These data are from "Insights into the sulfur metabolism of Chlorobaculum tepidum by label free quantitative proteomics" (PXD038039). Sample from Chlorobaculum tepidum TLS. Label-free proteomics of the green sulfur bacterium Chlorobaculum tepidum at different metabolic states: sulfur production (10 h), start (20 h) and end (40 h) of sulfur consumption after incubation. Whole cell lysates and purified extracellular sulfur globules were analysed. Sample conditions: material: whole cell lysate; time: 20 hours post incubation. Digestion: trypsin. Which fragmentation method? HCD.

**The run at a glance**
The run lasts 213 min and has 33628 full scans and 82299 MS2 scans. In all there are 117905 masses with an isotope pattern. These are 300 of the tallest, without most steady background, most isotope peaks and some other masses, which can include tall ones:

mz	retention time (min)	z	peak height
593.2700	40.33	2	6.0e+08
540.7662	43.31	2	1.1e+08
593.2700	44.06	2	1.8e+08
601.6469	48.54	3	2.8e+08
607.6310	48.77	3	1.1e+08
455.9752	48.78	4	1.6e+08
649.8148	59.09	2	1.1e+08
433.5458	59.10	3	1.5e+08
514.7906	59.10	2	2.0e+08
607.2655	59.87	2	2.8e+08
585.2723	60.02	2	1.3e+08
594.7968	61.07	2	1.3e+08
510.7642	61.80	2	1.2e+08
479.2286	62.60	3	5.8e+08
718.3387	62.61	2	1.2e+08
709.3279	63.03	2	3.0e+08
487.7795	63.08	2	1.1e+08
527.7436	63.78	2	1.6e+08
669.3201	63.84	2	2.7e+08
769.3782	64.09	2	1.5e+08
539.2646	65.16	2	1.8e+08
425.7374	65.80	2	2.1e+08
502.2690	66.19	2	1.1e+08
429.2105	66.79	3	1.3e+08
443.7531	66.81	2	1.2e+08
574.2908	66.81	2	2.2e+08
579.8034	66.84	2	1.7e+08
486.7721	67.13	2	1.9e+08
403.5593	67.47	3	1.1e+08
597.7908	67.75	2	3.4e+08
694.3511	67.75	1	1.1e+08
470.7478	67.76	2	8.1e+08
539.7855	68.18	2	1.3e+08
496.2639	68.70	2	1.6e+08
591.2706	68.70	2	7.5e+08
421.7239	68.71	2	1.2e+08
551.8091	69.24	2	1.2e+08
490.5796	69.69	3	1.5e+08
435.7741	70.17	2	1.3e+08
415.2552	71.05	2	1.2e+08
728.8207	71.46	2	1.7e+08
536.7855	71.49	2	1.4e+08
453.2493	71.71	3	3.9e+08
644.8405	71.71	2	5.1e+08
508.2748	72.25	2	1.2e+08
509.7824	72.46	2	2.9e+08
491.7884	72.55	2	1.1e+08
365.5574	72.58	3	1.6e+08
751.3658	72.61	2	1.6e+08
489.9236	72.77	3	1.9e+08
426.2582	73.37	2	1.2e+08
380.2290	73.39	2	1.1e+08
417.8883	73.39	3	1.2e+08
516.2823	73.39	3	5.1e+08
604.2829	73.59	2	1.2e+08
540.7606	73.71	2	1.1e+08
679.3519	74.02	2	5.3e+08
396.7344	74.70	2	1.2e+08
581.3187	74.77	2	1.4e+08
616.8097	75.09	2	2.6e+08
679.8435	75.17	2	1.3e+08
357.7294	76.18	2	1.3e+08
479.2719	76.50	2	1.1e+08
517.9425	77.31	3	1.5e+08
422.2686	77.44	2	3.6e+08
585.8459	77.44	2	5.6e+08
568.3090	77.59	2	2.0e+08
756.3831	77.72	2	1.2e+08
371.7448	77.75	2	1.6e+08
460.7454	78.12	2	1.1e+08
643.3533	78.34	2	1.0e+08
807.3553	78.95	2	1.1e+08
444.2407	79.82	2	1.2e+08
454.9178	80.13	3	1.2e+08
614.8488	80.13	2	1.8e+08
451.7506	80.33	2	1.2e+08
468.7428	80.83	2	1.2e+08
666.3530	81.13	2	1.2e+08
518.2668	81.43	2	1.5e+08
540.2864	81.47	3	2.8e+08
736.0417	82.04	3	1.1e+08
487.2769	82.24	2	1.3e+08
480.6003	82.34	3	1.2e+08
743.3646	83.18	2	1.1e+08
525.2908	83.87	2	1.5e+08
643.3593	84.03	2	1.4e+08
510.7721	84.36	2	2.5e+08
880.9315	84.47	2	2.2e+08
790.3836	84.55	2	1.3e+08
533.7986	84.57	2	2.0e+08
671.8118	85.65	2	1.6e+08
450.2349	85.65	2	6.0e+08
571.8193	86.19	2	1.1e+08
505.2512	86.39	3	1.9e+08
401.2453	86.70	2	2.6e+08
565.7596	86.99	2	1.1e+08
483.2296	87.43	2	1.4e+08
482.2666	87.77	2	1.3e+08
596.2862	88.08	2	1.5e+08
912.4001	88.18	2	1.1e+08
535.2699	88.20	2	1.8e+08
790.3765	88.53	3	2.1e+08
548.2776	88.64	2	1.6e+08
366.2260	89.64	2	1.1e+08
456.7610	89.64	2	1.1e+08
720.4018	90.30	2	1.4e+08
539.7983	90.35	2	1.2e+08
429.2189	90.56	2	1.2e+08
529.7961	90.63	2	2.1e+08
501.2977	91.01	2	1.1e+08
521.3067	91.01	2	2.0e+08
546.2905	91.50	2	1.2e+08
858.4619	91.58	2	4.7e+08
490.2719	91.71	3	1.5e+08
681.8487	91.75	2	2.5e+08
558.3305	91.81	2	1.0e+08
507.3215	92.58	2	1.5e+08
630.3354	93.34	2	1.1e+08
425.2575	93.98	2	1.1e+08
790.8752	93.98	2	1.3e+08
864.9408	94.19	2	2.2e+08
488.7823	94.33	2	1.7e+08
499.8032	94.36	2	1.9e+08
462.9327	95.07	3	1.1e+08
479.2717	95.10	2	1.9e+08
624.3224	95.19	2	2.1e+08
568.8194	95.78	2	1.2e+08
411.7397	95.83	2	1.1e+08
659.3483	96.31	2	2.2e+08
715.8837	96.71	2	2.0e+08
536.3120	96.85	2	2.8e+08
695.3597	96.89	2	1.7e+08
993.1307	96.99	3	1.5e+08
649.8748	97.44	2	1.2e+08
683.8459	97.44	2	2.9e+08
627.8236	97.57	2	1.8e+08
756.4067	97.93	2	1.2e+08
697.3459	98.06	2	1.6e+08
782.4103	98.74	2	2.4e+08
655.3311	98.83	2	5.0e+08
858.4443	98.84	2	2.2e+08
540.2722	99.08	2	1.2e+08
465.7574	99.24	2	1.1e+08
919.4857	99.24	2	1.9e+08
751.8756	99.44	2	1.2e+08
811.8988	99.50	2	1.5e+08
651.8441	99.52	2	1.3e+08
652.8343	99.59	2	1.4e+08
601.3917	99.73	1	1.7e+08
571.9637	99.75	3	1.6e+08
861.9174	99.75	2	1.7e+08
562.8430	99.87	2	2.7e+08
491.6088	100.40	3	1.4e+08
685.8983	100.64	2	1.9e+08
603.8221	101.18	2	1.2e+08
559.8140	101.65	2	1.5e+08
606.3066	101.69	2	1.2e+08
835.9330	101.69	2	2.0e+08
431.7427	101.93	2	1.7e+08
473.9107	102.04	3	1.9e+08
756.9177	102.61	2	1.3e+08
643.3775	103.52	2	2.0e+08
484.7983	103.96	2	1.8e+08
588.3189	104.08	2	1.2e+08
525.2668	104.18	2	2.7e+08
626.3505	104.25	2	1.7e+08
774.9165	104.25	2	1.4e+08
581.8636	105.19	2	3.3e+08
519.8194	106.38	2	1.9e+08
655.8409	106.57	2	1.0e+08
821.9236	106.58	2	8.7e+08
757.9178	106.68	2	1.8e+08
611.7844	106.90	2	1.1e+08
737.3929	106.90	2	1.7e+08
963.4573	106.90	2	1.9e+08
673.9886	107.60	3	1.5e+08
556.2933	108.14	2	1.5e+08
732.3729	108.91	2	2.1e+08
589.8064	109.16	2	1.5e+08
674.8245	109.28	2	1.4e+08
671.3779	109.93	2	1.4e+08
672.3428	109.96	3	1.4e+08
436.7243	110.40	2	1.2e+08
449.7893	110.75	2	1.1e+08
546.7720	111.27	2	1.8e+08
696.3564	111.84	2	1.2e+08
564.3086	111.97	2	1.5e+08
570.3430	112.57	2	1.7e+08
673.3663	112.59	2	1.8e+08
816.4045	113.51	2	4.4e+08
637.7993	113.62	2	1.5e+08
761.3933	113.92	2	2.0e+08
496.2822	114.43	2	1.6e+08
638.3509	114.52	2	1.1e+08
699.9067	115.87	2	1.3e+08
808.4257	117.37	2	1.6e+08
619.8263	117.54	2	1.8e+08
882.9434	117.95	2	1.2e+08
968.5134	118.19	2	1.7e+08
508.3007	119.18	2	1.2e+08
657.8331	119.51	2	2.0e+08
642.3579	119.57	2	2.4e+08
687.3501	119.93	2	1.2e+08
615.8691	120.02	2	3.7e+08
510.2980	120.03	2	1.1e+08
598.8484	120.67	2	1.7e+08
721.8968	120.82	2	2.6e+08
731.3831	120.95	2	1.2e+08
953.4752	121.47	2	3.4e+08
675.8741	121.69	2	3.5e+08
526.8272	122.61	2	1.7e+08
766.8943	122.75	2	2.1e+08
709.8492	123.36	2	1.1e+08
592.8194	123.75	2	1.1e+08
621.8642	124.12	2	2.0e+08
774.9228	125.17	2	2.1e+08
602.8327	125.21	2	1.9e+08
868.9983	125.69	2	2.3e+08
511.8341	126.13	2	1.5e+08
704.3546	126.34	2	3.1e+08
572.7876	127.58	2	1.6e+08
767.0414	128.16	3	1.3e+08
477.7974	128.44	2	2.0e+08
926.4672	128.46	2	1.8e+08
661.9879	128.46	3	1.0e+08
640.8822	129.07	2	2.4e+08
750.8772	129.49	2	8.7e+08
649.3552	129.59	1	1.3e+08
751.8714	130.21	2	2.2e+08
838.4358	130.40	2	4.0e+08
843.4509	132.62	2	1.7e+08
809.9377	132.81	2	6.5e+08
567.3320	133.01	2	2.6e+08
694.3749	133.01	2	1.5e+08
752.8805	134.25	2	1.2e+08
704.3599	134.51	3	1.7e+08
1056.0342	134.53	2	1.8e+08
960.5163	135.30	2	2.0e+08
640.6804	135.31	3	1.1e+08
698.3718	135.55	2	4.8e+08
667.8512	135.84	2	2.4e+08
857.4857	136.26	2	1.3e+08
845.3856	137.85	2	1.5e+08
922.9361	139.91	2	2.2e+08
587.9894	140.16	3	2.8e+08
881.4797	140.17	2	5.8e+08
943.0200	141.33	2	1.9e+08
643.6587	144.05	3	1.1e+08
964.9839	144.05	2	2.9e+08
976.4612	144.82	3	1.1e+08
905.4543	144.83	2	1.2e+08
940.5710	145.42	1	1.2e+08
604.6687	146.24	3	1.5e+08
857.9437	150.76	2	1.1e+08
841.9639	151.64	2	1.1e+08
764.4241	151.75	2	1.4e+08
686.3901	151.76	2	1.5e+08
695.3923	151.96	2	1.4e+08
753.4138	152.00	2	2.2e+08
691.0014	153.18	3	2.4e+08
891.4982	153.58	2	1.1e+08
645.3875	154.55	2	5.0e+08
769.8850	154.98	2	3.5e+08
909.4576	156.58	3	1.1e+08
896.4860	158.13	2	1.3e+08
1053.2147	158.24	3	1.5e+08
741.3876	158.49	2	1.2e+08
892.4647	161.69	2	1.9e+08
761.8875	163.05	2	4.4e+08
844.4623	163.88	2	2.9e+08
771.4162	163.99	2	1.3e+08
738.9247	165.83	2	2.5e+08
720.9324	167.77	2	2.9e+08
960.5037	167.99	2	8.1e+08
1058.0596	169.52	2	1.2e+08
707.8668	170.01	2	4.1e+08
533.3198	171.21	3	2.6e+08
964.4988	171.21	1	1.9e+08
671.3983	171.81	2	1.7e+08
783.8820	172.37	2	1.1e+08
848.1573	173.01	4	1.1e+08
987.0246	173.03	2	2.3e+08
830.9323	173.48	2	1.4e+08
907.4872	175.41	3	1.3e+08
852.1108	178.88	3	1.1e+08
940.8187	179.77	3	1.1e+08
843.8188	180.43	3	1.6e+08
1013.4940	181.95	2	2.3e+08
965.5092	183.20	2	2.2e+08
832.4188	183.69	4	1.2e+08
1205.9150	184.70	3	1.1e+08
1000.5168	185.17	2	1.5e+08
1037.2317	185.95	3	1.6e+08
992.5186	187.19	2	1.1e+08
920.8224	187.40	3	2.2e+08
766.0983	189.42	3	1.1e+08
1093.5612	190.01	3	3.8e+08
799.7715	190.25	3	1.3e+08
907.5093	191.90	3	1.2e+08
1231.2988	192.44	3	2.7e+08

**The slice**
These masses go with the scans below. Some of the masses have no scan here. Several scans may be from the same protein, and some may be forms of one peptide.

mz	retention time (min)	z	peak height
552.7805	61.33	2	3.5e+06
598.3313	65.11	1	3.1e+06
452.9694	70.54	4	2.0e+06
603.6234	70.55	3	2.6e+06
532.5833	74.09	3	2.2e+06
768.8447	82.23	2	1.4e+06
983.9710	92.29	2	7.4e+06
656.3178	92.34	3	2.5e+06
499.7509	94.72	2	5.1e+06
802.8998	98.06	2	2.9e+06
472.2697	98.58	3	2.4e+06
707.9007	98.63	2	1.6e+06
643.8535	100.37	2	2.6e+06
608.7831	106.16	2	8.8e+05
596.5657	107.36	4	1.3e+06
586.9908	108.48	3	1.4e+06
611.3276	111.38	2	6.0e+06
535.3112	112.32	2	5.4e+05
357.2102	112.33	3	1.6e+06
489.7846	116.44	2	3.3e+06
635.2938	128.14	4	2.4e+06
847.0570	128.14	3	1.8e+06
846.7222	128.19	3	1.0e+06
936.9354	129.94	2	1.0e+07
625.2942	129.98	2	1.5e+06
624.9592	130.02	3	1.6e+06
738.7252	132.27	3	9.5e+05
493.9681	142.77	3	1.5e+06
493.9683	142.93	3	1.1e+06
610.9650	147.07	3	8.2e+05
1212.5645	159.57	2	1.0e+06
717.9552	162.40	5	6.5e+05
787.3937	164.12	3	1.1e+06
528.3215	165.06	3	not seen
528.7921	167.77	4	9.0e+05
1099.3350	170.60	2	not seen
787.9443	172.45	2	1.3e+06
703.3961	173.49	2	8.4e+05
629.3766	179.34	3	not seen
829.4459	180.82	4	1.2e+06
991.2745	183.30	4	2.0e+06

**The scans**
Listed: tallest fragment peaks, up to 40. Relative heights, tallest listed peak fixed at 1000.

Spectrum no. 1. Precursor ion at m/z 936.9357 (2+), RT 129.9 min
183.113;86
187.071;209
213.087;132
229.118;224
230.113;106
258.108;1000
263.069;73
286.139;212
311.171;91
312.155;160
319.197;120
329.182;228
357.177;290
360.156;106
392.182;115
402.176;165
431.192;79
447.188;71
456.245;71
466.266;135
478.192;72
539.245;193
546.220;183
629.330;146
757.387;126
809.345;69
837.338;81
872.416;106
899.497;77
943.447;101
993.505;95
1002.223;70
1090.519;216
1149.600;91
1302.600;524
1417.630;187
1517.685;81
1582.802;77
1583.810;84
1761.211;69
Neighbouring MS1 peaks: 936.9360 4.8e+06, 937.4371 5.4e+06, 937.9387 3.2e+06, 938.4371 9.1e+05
Ion assignments: 319.197: y(3), 466.266: y(4), 629.330: y(5), 757.387: y(6), 872.416: y(7), 943.447: y(8), 1090.519: y(9), 1302.600: y(11), 1417.630: y(12), 258.108: b(3), 357.177: b(4), 456.245: b(5), 230.113: a(3), 329.182: a(4), 187.071: int GE, 213.087: int DP, 229.118: int EV, 286.139: int GEV, 312.155: int VDP, 360.156: int PDF, 431.192: int PDFA, 478.192: int ADQY, 546.220: int PDFAD
ID: AGEVVDPDFADQYFTAK
P(correct): 0.99
Alternative assignments: none close

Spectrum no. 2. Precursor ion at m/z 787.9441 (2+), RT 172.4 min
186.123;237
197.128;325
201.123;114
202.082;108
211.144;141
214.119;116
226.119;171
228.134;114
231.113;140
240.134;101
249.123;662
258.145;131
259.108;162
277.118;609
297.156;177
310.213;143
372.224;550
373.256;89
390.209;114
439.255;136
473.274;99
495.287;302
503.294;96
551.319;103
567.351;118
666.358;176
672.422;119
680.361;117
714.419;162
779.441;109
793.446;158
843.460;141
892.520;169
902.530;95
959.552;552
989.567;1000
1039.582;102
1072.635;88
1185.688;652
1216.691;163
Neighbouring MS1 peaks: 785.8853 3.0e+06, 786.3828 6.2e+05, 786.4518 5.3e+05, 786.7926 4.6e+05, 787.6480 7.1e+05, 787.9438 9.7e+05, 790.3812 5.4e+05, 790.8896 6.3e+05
Ion assignments: -
ID: no peptide assigned

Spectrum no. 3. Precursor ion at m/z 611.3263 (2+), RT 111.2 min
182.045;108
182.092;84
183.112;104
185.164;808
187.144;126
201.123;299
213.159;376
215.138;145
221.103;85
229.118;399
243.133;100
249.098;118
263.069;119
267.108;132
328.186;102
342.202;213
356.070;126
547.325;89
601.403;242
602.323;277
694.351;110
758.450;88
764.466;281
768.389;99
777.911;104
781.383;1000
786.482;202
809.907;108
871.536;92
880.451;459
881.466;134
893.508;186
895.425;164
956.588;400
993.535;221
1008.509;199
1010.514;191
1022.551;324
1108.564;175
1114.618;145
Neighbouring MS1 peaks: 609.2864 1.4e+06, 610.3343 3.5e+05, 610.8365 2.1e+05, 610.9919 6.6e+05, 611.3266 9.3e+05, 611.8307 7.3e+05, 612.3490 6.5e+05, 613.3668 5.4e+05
Ion assignments: 694.351: y(5), 781.383: y(6), 880.451: y(7), 993.535: y(8), 1108.564: y(9), 229.118: b(2), 342.202: b(3), 201.123: a(2), 602.323: p-H2O++
ID: LDLVSNELYR
P(correct): 0.99
Alternative assignments: none close
Probably mixed in: VLDM[Oxidation]LENEIRPGISTK (3+, m/z 610.99): 213.159: b(2), 328.186: b(3), 758.450: y(7), 871.536: y(8), 1114.618: y(10)

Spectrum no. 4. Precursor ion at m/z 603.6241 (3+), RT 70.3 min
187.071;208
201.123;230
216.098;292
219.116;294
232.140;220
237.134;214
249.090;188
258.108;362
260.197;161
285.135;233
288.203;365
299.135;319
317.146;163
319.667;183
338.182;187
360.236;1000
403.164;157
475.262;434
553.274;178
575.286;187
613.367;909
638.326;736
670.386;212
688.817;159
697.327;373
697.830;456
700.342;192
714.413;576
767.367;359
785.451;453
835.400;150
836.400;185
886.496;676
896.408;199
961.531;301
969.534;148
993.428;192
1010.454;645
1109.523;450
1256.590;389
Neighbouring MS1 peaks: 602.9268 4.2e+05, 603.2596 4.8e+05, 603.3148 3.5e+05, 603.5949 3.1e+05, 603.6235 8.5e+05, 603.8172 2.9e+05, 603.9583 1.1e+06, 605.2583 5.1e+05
Ion assignments: 232.140: y(2), 360.236: y(3), 475.262: y(4), 638.326: y(5), 319.667: y(5)++, 767.367: y(6), 896.408: y(7), 1010.454: y(8), 1109.523: y(9), 1256.590: y(10), 697.327: y(11)++, 216.098: b(3), 317.146: b(4), 553.274: b(6), 700.342: b(7), 993.428: y(8)-NH3, 688.817: y(11)-NH3++, 299.135: b(4)-H2O, 201.123: int TV, 237.134: int VH, 285.135: int HF, 338.182: int TVH, 697.830: y(11)++ isotope
ID: SGATVHFVNEEYDKGR
P(correct): 0.99
Alternative assignments: none close
Probably mixed in: ATM[Oxidation]TATPVELR (2+, m/z 603.31): 288.203: y(2), 613.367: y(5), 714.413: y(6), 785.451: y(7), 886.496: y(8)

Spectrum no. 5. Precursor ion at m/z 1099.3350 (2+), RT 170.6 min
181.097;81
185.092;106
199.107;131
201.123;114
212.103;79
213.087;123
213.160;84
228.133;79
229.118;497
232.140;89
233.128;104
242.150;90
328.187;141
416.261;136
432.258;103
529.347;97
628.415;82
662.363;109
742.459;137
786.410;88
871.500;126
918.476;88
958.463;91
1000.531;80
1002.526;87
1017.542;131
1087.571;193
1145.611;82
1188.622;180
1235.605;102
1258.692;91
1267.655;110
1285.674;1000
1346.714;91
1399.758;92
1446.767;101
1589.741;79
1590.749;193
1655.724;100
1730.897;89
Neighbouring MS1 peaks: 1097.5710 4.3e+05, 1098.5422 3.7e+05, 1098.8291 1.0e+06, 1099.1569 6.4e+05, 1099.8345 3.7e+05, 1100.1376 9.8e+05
Ion assignments: -
ID: unidentified

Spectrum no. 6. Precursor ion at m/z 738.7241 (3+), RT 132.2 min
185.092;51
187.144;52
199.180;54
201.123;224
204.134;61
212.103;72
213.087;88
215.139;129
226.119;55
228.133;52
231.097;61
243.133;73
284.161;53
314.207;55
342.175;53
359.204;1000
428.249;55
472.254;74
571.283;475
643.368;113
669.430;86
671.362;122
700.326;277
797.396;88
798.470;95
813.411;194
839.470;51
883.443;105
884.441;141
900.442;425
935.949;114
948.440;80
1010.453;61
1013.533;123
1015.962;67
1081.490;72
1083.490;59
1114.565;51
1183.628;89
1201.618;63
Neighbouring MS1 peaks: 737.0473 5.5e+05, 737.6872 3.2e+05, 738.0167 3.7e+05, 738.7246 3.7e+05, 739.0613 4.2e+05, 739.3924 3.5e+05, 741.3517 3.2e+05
Ion assignments: 359.204: y(3), 571.283: y(5), 700.326: y(6), 813.411: y(7), 900.442: y(8), 1013.533: y(9), 1114.565: y(10), 201.123: b(2), 314.207: b(3), 428.249: b(4), 669.430: b(6), 798.470: b(7), 342.175: y(3)-NH3, 1183.628: b(11)-H2O, 185.092: int PS, 187.144: int TL-CO, 213.087: int PD, 215.139: int TL, 228.133: int IN, 243.133: int IE
ID: SLINKIESQSTLSIEPDPSR
P(correct): 0.99
Alternative assignments: none close

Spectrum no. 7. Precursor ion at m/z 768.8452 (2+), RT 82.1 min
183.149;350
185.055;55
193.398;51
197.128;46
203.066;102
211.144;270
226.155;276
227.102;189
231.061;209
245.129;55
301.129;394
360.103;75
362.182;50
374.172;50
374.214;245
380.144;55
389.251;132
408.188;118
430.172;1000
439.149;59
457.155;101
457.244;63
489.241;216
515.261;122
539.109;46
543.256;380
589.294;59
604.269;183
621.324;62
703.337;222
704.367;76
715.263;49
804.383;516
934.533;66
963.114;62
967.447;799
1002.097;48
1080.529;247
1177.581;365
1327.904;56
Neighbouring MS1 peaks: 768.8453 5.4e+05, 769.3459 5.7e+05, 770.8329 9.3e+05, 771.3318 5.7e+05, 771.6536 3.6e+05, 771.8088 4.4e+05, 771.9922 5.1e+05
Ion assignments: 374.214: y(3), 489.241: y(4), 604.269: y(5), 703.337: y(6), 804.383: y(7), 967.447: y(8), 1080.529: y(9), 1177.581: y(10), 589.294: y(10)++, 231.061: b(2), 360.103: b(3), 457.155: b(4), 439.149: b(4)-H2O, 203.066: a(2), 183.149: int PL-CO, 211.144: int PL, 227.102: int EP
ID: DDEPLYTVDDAQR
P(correct): 0.99
Alternative assignments: none close

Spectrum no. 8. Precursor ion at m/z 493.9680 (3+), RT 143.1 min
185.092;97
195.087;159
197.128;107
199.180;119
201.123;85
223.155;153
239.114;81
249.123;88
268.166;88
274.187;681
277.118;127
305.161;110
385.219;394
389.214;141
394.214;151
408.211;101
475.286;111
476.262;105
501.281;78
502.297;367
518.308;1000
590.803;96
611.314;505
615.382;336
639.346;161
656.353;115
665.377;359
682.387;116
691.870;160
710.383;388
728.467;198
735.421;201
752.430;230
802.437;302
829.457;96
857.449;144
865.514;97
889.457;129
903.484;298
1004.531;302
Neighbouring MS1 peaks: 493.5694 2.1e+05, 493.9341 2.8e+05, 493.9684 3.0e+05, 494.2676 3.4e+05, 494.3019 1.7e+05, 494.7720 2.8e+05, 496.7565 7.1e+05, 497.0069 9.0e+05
Ion assignments: 274.187: y(2), 389.214: y(3), 502.297: y(4), 615.382: y(5), 728.467: y(6), 639.346: b(6), 752.430: b(7), 865.514: b(8), 268.166: int PGL
ID: LKENPGLLILDVR
P(correct): 0.99
Alternative assignments: none close

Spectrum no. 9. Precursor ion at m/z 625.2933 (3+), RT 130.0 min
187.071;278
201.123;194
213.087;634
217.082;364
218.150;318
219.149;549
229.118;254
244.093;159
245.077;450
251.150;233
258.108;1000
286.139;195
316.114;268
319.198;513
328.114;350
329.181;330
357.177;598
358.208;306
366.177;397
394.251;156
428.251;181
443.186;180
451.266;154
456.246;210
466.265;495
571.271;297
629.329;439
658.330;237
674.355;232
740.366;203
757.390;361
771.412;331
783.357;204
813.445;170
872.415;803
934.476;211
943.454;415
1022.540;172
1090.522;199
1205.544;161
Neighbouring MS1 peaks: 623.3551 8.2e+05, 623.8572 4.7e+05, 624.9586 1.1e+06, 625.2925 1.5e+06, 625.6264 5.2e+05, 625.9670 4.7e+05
Ion assignments: 218.150: y(2), 319.198: y(3), 466.265: y(4), 629.329: y(5), 757.390: y(6), 872.415: y(7), 943.454: y(8), 1090.522: y(9), 1205.544: y(10), 258.108: b(3), 357.177: b(4), 456.246: b(5), 571.271: b(6), 783.357: b(8), 201.123: y(2)-NH3, 740.366: y(6)-NH3, 329.181: a(4), 428.251: a(5), 187.071: int GE, 213.087: int DP, 229.118: int EV, 244.093: int DQ, 286.139: int GEV, 328.114: int DPD
ID: AGEVVDPDFADQYFTAK as its M+1 isotope
P(correct): 0.99
Alternative assignments: none close

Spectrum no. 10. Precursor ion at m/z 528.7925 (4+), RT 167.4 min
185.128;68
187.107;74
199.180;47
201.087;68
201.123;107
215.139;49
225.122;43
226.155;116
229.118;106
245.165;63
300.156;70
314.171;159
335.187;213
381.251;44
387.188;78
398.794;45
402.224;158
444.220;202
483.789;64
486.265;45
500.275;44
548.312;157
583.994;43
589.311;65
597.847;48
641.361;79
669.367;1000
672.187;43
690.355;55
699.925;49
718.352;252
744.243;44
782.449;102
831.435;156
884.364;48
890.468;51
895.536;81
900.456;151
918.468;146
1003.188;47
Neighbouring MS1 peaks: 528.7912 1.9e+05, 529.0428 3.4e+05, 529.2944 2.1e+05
Ion assignments: 444.220: y(4), 669.367: y(6), 335.187: y(6)++, 782.449: y(7), 895.536: y(8), 483.789: y(9)++, 548.312: y(10)++, 597.847: y(11)++, 641.361: y(12)++, 589.311: b(5), 718.352: b(6), 831.435: b(7), 918.468: b(8), 900.456: b(8)-H2O, 690.355: a(6), 890.468: a(8), 185.128: int AL, 187.107: int SV, 201.087: int EA, 201.123: int LS, 226.155: int PK, 229.118: int VE, 300.156: int VEA, 314.171: int EAL, 387.188: int SVEA
ID: GFLRDELSVEALIPKPGDR
P(correct): 0.99
Alternative assignments: none close

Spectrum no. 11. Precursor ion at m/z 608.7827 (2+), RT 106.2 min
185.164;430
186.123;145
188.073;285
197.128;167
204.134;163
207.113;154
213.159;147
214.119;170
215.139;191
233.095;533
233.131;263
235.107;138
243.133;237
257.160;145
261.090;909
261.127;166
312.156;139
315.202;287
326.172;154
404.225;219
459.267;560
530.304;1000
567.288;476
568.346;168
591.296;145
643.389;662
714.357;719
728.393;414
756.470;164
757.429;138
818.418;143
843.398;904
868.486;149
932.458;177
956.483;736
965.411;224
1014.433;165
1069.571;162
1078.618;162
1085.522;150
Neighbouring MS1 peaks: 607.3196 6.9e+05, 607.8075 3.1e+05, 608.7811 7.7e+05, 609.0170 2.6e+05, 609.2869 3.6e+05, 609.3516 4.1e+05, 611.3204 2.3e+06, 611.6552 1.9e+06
Ion assignments: 404.225: y(4), 567.288: y(5), 714.357: y(6), 843.398: y(7), 956.483: y(8), 1085.522: y(9), 261.090: b(2), 233.095: a(2)
ID: MEIEFYGATR
P(correct): 0.90
Alternative assignments: none close
Probably mixed in: VLM[Oxidation]KPATPGTGLIAGGAVR (3+, m/z 609.02): 213.159: b(2), 459.267: y(5), 530.304: y(6), 643.389: y(7), 756.470: y(8), 757.429: b(7), 1069.571: b(11)

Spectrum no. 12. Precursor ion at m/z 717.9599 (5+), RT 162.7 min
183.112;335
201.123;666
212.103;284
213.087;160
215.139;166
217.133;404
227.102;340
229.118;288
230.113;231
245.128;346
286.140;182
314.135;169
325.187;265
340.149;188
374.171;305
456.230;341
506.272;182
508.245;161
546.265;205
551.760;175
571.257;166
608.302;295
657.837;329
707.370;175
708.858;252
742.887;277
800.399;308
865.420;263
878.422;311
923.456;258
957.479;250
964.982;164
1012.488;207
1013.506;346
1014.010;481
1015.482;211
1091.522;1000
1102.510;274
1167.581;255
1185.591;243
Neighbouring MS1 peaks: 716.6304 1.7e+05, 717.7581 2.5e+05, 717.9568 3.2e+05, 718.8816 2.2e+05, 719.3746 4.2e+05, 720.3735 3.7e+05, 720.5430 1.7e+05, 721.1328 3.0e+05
Ion assignments: 456.230: y(4), 571.257: y(5), 878.422: y(8), 1015.482: y(9), 508.245: y(9)++, 1102.510: y(10), 551.760: y(10)++, 608.302: y(11)++, 657.837: y(12)++, 707.370: y(13)++, 742.887: y(14)++, 800.399: y(15)++, 964.982: y(18)++, 1013.506: y(19)++, 229.118: b(2), 1185.591: b(10), 340.149: b(3)-H2O, 923.456: b(8)-H2O, 1167.581: b(10)-H2O, 201.123: a(2), 217.133: int PF-CO, 227.102: int EP, 245.128: int PF, 286.140: int DAV, 314.135: int EPS, 374.171: int EPF, 1014.010: y(19)++ isotope
ID: EVEALNREPFPFEPSEIDAVVLSHGHIDHSGR as its M+2 isotope
P(correct): 0.90
Alternative assignments: none close

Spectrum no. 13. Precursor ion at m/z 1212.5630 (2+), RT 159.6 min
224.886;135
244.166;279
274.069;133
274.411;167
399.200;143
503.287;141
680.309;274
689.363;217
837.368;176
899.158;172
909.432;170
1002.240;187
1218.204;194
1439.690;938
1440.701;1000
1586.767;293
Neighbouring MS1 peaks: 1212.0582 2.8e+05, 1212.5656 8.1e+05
Ion assignments: 244.166: y(2), 503.287: y(5), 689.363: y(6), 1439.690: y(13), 1586.767: y(14), 837.368: b(8), 680.309: int PGTYNF, 1440.701: y(13) isotope
ID: GESTEGYLFPGTYNFAWASTPK as its M+1 isotope
P(correct): 0.60
Alternative assignments: none close

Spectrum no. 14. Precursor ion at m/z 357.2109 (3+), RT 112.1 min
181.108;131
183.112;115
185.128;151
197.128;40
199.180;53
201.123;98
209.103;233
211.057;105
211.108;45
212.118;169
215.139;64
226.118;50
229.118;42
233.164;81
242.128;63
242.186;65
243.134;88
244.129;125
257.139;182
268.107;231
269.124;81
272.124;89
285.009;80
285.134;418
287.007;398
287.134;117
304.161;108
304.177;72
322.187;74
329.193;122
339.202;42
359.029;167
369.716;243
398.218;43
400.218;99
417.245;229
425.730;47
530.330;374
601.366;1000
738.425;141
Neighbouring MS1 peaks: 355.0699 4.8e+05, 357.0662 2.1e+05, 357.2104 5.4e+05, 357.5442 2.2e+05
Ion assignments: 304.161: y(2), 417.245: y(3), 530.330: y(4), 601.366: y(5), 738.425: y(6), 369.716: y(6)++, 185.128: b(2), 287.134: y(2)-NH3, 400.218: y(3)-NH3, 181.108: int HA-CO, 209.103: int HA, 215.139: int IE-CO, 243.134: int IE, 257.139: int FH-CO, 285.134: int FH, 322.187: int HAI, 398.218: int LFH
ID: ALFHAIIER
P(correct): 0.99
Alternative assignments: none close

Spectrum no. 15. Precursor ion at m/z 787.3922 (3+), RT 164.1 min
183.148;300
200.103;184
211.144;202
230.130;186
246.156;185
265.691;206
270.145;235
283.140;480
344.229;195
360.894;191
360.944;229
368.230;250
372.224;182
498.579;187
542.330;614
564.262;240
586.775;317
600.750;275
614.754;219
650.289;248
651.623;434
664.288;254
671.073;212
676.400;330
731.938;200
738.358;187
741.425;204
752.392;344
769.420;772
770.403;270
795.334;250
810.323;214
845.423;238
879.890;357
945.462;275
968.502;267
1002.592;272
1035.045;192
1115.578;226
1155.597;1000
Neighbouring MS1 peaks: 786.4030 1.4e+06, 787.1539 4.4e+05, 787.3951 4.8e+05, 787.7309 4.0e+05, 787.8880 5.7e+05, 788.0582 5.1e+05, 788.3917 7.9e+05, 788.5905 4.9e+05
Ion assignments: -
ID: no reliable match

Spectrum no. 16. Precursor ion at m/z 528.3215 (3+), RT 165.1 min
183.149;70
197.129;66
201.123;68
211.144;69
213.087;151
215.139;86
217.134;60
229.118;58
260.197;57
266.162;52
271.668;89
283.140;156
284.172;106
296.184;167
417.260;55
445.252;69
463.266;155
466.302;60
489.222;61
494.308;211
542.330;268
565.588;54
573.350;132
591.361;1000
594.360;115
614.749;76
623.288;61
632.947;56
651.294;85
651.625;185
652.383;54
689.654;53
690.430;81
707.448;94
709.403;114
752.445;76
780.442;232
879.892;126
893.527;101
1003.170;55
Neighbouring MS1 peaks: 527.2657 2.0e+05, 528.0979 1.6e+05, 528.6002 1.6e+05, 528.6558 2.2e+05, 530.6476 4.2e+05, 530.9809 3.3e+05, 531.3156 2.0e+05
Ion assignments: 284.172: y(2), 494.308: y(4), 591.361: y(5), 296.184: y(5)++, 690.430: y(6), 652.383: b(6), 709.403: b(7), 780.442: b(8), 893.527: b(9), 266.162: y(2)-H2O, 752.445: a(8), 183.149: int PL-CO, 197.129: int VP, 211.144: int PL, 445.252: int PPLH, 466.302: int PLLAA
ID: WPLLAAGALVPPLHK
P(correct): 0.98
Alternative assignments: none close

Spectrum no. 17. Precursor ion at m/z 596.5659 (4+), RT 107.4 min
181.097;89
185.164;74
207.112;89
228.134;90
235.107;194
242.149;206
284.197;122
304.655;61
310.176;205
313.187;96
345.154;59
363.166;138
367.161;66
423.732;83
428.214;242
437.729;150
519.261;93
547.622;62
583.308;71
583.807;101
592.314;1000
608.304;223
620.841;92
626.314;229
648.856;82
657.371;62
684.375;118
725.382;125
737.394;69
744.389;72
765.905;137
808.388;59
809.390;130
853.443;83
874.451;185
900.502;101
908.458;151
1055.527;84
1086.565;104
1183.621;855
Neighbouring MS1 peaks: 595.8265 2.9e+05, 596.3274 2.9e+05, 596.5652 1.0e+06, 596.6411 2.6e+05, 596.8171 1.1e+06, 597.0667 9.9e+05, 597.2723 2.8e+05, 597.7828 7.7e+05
Ion assignments: 310.176: y(2), 657.371: y(5), 900.502: y(7), 1086.565: y(9), 1183.621: y(10), 592.314: y(10)++, 648.856: y(11)++, 684.375: y(12)++, 765.905: y(13)++, 242.149: b(2), 313.187: b(3), 428.214: b(4), 626.314: b(6), 725.382: b(7), 853.443: b(8), 583.308: y(10)-H2O++, 608.304: b(6)-H2O, 207.112: int YA-CO, 228.134: int VQ, 235.107: int YA, 363.166: int QYA, 583.807: y(10)-H2O++ isotope
ID: LQADPTVQYAIPGESRPLHYK
P(correct): 0.99
Alternative assignments: none close

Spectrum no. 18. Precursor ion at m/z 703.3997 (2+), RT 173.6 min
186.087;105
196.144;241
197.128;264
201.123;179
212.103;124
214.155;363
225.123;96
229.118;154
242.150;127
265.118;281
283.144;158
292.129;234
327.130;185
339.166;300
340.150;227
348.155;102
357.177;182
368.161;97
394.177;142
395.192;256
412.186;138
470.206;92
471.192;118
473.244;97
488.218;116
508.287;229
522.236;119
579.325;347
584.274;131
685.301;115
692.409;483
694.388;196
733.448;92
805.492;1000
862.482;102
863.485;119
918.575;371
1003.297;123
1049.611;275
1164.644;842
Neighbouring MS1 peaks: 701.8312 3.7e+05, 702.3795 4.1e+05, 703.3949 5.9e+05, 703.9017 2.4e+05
Ion assignments: 508.287: y(4), 579.325: y(5), 692.409: y(6), 805.492: y(7), 918.575: y(8), 1049.611: y(9), 1164.644: y(10), 242.150: b(2), 357.177: b(3), 488.218: b(4), 225.123: b(2)-NH3, 339.166: b(3)-H2O, 340.150: b(3)-NH3, 470.206: b(4)-H2O, 471.192: b(4)-NH3, 584.274: b(5)-NH3, 214.155: a(2), 694.388: p-H2O++, 201.123: int ID-CO, 229.118: int ID, 292.129: int AGY, 473.244: int IDMI
ID: QIDMILLAGYLR
P(correct): 0.99
Alternative assignments: none close

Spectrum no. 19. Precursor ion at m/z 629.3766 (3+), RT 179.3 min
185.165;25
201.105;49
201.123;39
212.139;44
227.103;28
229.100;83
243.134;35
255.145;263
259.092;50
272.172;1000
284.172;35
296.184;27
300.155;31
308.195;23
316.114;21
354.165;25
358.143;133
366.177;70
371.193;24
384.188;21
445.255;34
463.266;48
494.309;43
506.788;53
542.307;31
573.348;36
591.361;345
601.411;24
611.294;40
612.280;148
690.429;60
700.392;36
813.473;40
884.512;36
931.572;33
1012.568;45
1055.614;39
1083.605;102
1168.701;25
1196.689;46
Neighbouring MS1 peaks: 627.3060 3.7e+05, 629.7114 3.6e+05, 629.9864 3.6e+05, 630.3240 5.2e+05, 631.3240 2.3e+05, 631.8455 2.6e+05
Relative to scan 16, the neutral mass is about 303.17 Da heavier. The peaks in common include that scan's y(2), y(4), y(5), y(5)++ and y(6). Moved by the same mass: scan 16's b(7) to 1012.568 (b(9) here), b(8) to 1083.605 (b(10) here), b(9) to 1196.689 (b(11) here).
Ion assignments: 284.172: y(2), 494.309: y(4), 591.361: y(5), 296.184: y(5)++, 690.429: y(6), 931.572: y(9), 700.392: b(5), 813.473: b(6), 884.512: b(7), 1012.568: b(9), 506.788: b(9)++, 1083.605: b(10), 542.307: b(10)++, 1196.689: b(11), 1055.614: a(10), 1168.701: a(11), 308.195: int PPL, 445.255: int PPLH
ID: FRWPLLAAGALVPPLHK
P(correct): 0.99
Alternative assignments: none close

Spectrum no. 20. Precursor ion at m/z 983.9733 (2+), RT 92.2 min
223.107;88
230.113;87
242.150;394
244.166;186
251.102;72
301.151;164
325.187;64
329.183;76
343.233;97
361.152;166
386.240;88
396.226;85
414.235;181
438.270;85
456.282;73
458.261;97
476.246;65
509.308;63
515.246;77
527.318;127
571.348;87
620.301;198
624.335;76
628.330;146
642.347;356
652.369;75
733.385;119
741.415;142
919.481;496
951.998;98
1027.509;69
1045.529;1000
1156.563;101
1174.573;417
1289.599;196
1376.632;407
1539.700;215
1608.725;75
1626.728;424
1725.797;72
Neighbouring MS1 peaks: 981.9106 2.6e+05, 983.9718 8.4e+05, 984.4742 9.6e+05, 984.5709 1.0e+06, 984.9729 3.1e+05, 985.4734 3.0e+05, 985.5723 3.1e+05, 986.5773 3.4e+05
Ion assignments: 476.246: y(4), 620.301: y(6), 733.385: y(7), 1045.529: y(10), 1174.573: y(11), 1289.599: y(12), 1376.632: y(13), 1539.700: y(14), 1626.728: y(15), 1725.797: y(16), 242.150: b(3), 1027.509: y(10)-H2O, 1156.563: y(11)-H2O, 1608.725: y(15)-H2O, 223.107: int SY-CO, 251.102: int SY, 329.183: int SQL
ID: GAIVSYSDEPSQLGSATER
P(correct): 0.99
Alternative assignments: none close

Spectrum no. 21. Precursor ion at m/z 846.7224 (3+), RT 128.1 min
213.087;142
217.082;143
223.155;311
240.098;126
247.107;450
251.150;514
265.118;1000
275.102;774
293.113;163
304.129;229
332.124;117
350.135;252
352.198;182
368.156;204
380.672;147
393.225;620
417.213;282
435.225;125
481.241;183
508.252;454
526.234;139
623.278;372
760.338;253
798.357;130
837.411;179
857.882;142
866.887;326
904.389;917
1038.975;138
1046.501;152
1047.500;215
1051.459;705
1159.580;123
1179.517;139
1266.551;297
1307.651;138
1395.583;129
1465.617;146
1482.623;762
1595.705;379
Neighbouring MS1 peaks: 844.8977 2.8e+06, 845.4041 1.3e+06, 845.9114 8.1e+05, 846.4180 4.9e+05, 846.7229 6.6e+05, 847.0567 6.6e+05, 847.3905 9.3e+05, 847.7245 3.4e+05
Ion assignments: 393.225: y(3), 508.252: y(4), 623.278: y(5), 760.338: y(6), 380.672: y(6)++, 904.389: y(8), 1051.459: y(9), 526.234: y(9)++, 1179.517: y(10), 1266.551: y(11), 1395.583: y(12), 1482.623: y(13), 1595.705: y(14), 798.357: y(14)++, 866.887: y(15)++, 293.113: b(2), 350.135: b(3), 857.882: y(15)-H2O++, 275.102: b(2)-H2O, 332.124: b(3)-H2O, 265.118: a(2), 217.082: int SE, 223.155: int LH-CO, 251.150: int LH, 352.198: int TLH, 481.241: int ETLH
ID: EYGIETLHLSESQFGSHDDFAR
P(correct): 0.99
Alternative assignments: none close

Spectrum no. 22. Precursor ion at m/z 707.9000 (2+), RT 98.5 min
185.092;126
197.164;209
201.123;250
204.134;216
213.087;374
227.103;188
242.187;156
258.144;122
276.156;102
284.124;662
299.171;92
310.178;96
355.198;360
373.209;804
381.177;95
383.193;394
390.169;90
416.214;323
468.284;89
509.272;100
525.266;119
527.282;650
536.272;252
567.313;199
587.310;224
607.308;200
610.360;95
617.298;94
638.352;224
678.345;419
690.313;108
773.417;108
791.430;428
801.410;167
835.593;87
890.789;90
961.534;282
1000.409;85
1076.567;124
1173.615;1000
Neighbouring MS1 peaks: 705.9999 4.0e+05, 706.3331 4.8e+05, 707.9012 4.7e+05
Ion assignments: 276.156: y(2), 373.209: y(3), 536.272: y(4), 607.308: y(5), 678.345: y(6), 791.430: y(7), 961.534: y(9), 1076.567: y(10), 1173.615: y(11), 587.310: y(11)++, 242.187: b(2), 258.144: y(2)-H2O, 355.198: y(3)-H2O, 773.417: y(7)-H2O, 185.092: int PD-CO, 213.087: int PD, 227.103: int PE, 284.124: int PDA, 383.193: int PDAV, 390.169: int YPE, 567.313: int PDAVIA
ID: KIPDAVIAAYPEK
P(correct): 0.99
Alternative assignments: none close

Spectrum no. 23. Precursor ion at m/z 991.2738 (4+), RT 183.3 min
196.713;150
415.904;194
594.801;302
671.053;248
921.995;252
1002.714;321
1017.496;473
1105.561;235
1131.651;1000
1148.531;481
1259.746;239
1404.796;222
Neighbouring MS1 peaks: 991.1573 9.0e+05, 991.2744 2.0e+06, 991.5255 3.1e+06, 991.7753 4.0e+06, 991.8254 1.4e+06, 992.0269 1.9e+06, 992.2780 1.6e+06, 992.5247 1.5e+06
Ion assignments: 1131.651: y(10), 1259.746: y(11), 921.995: y(16)++, 1105.561: b(10), 594.801: b(11)-H2O++
ID: QAGLDEHQLLTLASIVEAETPLDEEKPVIASVYLNR
P(correct): 0.60
Alternative assignments: none close

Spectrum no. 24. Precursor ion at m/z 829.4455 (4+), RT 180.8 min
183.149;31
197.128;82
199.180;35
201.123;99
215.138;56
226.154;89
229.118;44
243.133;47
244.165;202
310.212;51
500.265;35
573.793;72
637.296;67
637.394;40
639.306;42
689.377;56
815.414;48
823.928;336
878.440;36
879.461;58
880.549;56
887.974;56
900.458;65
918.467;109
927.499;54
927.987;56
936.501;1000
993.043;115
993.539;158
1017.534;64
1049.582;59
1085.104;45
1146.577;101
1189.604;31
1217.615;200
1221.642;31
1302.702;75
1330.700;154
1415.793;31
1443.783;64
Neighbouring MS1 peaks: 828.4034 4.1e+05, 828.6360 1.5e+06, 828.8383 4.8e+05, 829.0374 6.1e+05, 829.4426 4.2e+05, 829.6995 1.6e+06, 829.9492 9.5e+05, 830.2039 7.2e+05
Compared with scan 10, the neutral mass is about 1202.61 Da heavier. Recurring here: that scan's b(8). Shifted by that mass, divided by the ion's charge: scan 10's y(6)++ to 936.501 (y(16)++ here), y(9)++ to 1085.104 (y(19)++ here).
Ion assignments: 993.539: y(8), 1221.642: y(10), 689.377: y(11)++, 823.928: y(14)++, 887.974: y(15)++, 936.501: y(16)++, 993.043: y(17)++, 1049.582: y(18)++, 1085.104: y(19)++, 918.467: b(8), 1017.534: b(9), 1146.577: b(10), 573.793: b(10)++, 1217.615: b(11), 1330.700: b(12), 1443.783: b(13), 815.414: y(14)-NH3++, 879.461: y(15)-NH3++, 927.499: y(16)-H2O++, 927.987: y(16)-NH3++, 900.458: b(8)-H2O, 500.265: b(9)-H2O++, 1302.702: b(24)-NH3++, 1415.793: a(13), 201.123: int LS, 215.138: int EL-CO, 226.154: int PK, 229.118: int VE, 243.133: int EL
ID: GFLRDELSVEALIPKPGDRLDLVSNELYR
P(correct): 0.90
Alternative assignments: none close

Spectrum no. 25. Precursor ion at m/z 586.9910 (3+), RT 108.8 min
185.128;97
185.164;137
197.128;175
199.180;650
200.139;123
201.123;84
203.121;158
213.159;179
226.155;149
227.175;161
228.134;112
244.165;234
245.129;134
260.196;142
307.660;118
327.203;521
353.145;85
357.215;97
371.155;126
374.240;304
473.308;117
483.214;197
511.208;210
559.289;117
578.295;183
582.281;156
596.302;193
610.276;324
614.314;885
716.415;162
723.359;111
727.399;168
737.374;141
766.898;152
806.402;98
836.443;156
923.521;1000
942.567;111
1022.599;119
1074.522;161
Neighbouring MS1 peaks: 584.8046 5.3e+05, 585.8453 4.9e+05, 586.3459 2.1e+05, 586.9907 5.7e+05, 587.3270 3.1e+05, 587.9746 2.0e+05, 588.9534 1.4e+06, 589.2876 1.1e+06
Ion assignments: 244.165: y(2), 614.314: y(6), 307.660: y(6)++, 727.399: y(7), 923.521: y(9), 766.898: y(14)++, 227.175: b(2), 737.374: b(6), 836.443: b(7), 226.155: y(2)-H2O, 327.203: y(3)-H2O, 596.302: y(6)-H2O, 199.180: a(2), 185.164: int VL-CO, 197.128: int VP, 213.159: int VL, 371.155: int PGDT, 511.208: int MQNH
ID: IIMQNHVPVLPGDTPK
P(correct): 0.90
Alternative assignments: none close

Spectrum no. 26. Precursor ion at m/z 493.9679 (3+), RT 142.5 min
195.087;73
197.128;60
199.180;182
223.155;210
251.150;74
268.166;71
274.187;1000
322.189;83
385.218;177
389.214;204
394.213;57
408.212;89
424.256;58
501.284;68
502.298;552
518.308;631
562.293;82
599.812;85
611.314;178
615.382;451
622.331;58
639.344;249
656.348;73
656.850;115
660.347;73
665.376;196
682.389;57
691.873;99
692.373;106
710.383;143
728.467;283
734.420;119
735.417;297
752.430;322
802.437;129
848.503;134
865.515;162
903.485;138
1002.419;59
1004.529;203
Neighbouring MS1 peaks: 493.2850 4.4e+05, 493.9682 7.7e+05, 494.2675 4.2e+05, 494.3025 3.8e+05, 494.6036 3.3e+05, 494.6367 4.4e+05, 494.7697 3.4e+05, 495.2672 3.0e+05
Same precursor as scan 8. Shared peaks include scan 8's b(6), b(7), b(8), y(2), y(3), y(4), y(5) and y(6).
Ion assignments: 274.187: y(2), 389.214: y(3), 502.298: y(4), 615.382: y(5), 728.467: y(6), 639.344: b(6), 752.430: b(7), 865.515: b(8), 734.420: b(7)-H2O, 424.256: b(8)-H2O++, 268.166: int PGL
ID: LKENPGLLILDVR
P(correct): 0.99
Alternative assignments: none close

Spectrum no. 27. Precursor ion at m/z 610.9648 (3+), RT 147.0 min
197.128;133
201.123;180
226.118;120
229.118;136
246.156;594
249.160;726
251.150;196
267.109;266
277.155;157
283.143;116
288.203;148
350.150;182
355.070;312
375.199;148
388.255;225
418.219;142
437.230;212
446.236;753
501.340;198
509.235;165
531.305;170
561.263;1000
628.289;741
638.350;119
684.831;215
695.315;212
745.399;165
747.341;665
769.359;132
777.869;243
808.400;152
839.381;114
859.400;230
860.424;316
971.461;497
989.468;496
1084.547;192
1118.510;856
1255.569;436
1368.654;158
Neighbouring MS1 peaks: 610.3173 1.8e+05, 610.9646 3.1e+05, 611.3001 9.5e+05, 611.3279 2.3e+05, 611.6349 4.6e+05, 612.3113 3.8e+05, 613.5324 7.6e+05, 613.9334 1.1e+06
Ion assignments: 246.156: y(2), 375.199: y(3), 446.236: y(4), 561.263: y(5), 747.341: y(6), 860.424: y(7), 989.468: y(8), 1118.510: y(9), 1255.569: y(10), 628.289: y(10)++, 1368.654: y(11), 684.831: y(11)++, 777.869: y(12)++, 859.400: y(13)++, 277.155: b(2), 971.461: b(7), 1084.547: b(8), 769.359: y(12)-NH3++, 249.160: a(2), 251.150: int LH, 267.109: int HE, 350.150: int YW, 437.230: int WLH, 509.235: int LHEE
ID: IYWLHEELWDAEAR
P(correct): 0.99
Alternative assignments: none close

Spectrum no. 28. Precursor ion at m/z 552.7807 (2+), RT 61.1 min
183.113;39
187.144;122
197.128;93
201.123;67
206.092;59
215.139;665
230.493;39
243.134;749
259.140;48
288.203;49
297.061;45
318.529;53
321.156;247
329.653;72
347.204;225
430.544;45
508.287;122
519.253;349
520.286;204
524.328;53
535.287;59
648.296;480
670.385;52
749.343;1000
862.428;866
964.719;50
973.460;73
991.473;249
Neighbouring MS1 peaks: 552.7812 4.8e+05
Ion assignments: 347.204: y(3), 519.253: y(5), 648.296: y(6), 749.343: y(7), 862.428: y(8), 991.473: y(9), 243.134: b(2), 259.140: y(2)-NH3, 973.460: y(9)-H2O, 215.139: a(2)
ID: LEITEGDATR
P(correct): 0.99
Alternative assignments: none close

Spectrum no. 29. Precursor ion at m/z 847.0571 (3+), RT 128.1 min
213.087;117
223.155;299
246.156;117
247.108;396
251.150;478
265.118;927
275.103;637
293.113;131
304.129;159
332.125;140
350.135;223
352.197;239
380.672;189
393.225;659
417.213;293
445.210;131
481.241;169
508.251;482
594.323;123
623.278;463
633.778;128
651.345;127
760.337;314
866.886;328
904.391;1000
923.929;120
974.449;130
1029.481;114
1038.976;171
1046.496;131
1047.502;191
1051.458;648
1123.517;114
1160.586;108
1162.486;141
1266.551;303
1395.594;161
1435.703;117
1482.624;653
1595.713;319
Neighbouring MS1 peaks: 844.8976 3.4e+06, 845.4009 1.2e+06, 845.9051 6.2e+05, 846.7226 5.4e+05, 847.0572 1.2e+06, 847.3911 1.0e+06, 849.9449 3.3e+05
Ion assignments: 246.156: y(2), 393.225: y(3), 508.251: y(4), 623.278: y(5), 760.337: y(6), 380.672: y(6)++, 904.391: y(8), 1051.458: y(9), 1266.551: y(11), 633.778: y(11)++, 1395.594: y(12), 1482.624: y(13), 1595.713: y(14), 866.886: y(15)++, 1123.517: y(20)++, 293.113: b(2), 350.135: b(3), 1162.486: y(10)-NH3, 275.103: b(2)-H2O, 332.125: b(3)-H2O, 445.210: b(4)-H2O, 265.118: a(2), 223.155: int LH-CO, 251.150: int LH, 352.197: int TLH, 481.241: int ETLH
ID: EYGIETLHLSESQFGSHDDFAR as its M+1 isotope
P(correct): 0.99
Alternative assignments: none close

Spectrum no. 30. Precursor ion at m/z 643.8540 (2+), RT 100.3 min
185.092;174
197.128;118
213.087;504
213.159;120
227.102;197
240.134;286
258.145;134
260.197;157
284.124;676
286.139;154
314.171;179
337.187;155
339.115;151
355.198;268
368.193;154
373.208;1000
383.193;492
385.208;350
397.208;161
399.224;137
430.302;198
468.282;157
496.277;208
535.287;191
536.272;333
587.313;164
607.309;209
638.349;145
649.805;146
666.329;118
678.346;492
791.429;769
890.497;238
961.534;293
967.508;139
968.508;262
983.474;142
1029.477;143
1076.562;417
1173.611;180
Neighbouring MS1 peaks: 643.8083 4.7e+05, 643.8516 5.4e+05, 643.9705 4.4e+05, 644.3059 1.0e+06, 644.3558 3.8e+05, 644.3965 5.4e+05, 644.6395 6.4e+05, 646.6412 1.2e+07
Compared with scan 22, this peptide measures about 128.09 Da lighter. Shared peaks include that scan's y(4), y(5), y(6), y(7), y(9), y(10), y(11) and y(11)++.
Ion assignments: 373.208: y(3), 536.272: y(4), 607.309: y(5), 678.346: y(6), 791.429: y(7), 890.497: y(8), 961.534: y(9), 1076.562: y(10), 1173.611: y(11), 587.313: y(11)++, 397.208: b(4), 496.277: b(5), 258.145: y(2)-H2O, 355.198: y(3)-H2O, 468.282: a(5), 185.092: int PD-CO, 213.087: int PD, 213.159: int VI, 227.102: int PE, 284.124: int PDA, 286.139: int DAV, 383.193: int PDAV, 399.224: int DAVI
ID: IPDAVIAAYPEK
P(correct): 0.99
Alternative assignments: none close

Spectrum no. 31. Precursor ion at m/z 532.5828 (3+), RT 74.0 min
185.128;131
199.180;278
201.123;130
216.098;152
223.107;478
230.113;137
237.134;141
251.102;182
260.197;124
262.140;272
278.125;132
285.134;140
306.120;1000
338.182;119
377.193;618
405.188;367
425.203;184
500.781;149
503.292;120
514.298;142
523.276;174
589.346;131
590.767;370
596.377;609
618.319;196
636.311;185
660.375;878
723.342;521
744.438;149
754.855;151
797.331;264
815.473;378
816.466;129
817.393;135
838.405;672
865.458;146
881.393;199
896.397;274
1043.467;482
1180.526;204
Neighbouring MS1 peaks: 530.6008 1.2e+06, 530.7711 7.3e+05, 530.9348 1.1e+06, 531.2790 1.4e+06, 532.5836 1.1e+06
Compared with scan 4, this peptide measures about 213.12 Da lighter. The peaks in common include that scan's b(3). Shifted by that mass: that scan's y(4) to 262.140 (y(2) here), y(5) to 425.203 (y(3) here), y(8) to 797.331 (y(6) here), y(9) to 896.397 (y(7) here), y(10) to 1043.467 (y(8) here).
Ion assignments: 262.140: y(2), 425.203: y(3), 797.331: y(6), 896.397: y(7), 1043.467: y(8), 1180.526: y(9), 590.767: y(9)++, 754.855: y(13)++, 216.098: b(3), 230.113: int GAT, 338.182: int TVH
ID: SGATVHFVNEEYDK
P(correct): 0.99
Alternative assignments: none close

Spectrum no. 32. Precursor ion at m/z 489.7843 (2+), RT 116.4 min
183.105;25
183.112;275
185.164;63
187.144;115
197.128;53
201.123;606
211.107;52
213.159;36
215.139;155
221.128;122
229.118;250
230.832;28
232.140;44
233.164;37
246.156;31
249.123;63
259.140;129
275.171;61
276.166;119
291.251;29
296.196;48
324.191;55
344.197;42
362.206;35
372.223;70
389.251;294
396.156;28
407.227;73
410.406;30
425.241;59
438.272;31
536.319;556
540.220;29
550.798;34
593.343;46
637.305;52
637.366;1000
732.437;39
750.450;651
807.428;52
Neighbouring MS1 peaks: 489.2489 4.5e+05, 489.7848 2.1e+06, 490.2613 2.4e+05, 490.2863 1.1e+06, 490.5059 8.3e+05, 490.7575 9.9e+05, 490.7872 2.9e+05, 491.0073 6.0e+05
Ion assignments: 276.166: y(2), 389.251: y(3), 536.319: y(4), 637.366: y(5), 750.450: y(6), 229.118: b(2), 259.140: y(2)-NH3, 372.223: y(3)-NH3, 732.437: y(6)-H2O, 211.107: b(2)-H2O, 324.191: b(3)-H2O, 425.241: b(4)-H2O, 201.123: a(2), 185.164: int VI-CO, 187.144: int IT-CO, 197.128: int IT-H2O, 213.159: int VI, 215.139: int IT, 221.128: int TF-CO, 249.123: int TF, 344.197: int ITF-H2O, 362.206: int ITF
ID: EVITFLTR
P(correct): 0.99
Alternative assignments: none close

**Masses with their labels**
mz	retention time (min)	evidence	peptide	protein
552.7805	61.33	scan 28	LEITEGDATR	Metallo-beta-lactamase superfamily protein (Q8KET4)
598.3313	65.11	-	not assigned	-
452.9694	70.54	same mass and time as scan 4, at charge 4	SGATVHFVNEEYDKGR	purN
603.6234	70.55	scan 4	SGATVHFVNEEYDKGR	purN
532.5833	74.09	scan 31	SGATVHFVNEEYDK	purN
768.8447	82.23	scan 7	DDEPLYTVDDAQR	Metallo-beta-lactamase superfamily protein (Q8KET4)
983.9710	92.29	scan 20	GAIVSYSDEPSQLGSATER	Lipoprotein (Q8KBL6)
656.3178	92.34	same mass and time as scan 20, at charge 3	GAIVSYSDEPSQLGSATER	Lipoprotein (Q8KBL6)
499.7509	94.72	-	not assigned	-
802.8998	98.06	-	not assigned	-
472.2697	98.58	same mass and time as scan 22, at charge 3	KIPDAVIAAYPEK	purN
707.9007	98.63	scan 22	KIPDAVIAAYPEK	purN
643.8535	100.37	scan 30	IPDAVIAAYPEK	purN
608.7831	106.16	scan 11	MEIEFYGATR	Metallo-beta-lactamase superfamily protein (Q8KET4)
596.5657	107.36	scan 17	LQADPTVQYAIPGESRPLHYK	mltG
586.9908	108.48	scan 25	IIMQNHVPVLPGDTPK	purN
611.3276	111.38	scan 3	LDLVSNELYR	Metallo-beta-lactamase superfamily protein (Q8KET4)
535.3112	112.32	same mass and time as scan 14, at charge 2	ALFHAIIER	purN
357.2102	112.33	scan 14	ALFHAIIER	purN
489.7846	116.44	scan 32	EVITFLTR	mltG
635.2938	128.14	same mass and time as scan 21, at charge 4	EYGIETLHLSESQFGSHDDFAR	purN
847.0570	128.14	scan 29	EYGIETLHLSESQFGSHDDFAR as its M+1 isotope	purN
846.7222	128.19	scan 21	EYGIETLHLSESQFGSHDDFAR	purN
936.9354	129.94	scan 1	AGEVVDPDFADQYFTAK	Rhodanese domain-containing protein (Q8KE47)
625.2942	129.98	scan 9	AGEVVDPDFADQYFTAK as its M+1 isotope	Rhodanese domain-containing protein (Q8KE47)
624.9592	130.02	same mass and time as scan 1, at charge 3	AGEVVDPDFADQYFTAK	Rhodanese domain-containing protein (Q8KE47)
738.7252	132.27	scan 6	SLINKIESQSTLSIEPDPSR	Lipoprotein (Q8KBL6)
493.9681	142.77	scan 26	LKENPGLLILDVR	Rhodanese domain-containing protein (Q8KE47)
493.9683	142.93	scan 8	LKENPGLLILDVR	Rhodanese domain-containing protein (Q8KE47)
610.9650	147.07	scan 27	IYWLHEELWDAEAR	Metallo-beta-lactamase superfamily protein (Q8KET4)
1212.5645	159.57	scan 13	GESTEGYLFPGTYNFAWASTPK as its M+1 isotope (uncertain)	mltG, if the peptide is right
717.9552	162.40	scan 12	EVEALNREPFPFEPSEIDAVVLSHGHIDHSGR as its M+2 isotope	Metallo-beta-lactamase superfamily protein (Q8KET4)
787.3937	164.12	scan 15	not assigned	-
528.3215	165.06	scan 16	WPLLAAGALVPPLHK	mltG
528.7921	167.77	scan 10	GFLRDELSVEALIPKPGDR	Metallo-beta-lactamase superfamily protein (Q8KET4)
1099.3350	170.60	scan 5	not assigned	-
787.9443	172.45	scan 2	not assigned	-
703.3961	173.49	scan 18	QIDMILLAGYLR	purN
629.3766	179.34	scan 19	FRWPLLAAGALVPPLHK	mltG
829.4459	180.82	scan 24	GFLRDELSVEALIPKPGDRLDLVSNELYR	Metallo-beta-lactamase superfamily protein (Q8KET4)
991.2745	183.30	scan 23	QAGLDEHQLLTLASIVEAETPLDEEKPVIASVYLNR (uncertain)	mltG, if the peptide is right

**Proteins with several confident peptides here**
- Scans 1, 8, 9 and 26: 2 peptides of Rhodanese domain-containing protein (CT0843, Q8KE47). These scans cover residues 27-39 and 129-145 of its 157 residues.
- Scans 3, 7, 10, 11, 12, 24, 27 and 28: 8 peptides of Metallo-beta-lactamase superfamily protein (CT0598, Q8KET4). These scans cover residues 1-10, 38-69, 117-129, 167-176, 283-296 and 437-465 of its 469 residues.
- Scans 4, 14, 18, 21, 22, 25, 29, 30 and 31: 8 peptides of Phosphoribosylglycinamide formyltransferase (purN, Q8KFK7). These scans cover residues 21-29, 53-74, 84-108 and 142-173 of its 199 residues.
- Scans 6 and 20: 2 peptides of Lipoprotein (CT1770, Q8KBL6). These scans cover residues 60-79 and 86-104 of its 169 residues.
- Scans 16, 17, 19 and 32: 4 peptides of Endolytic murein transglycosylase (mltG, Q8KAE0). These scans cover residues 68-84, 180-187 and 245-265 of its 348 residues. Scans 13 and 23 may belong here too.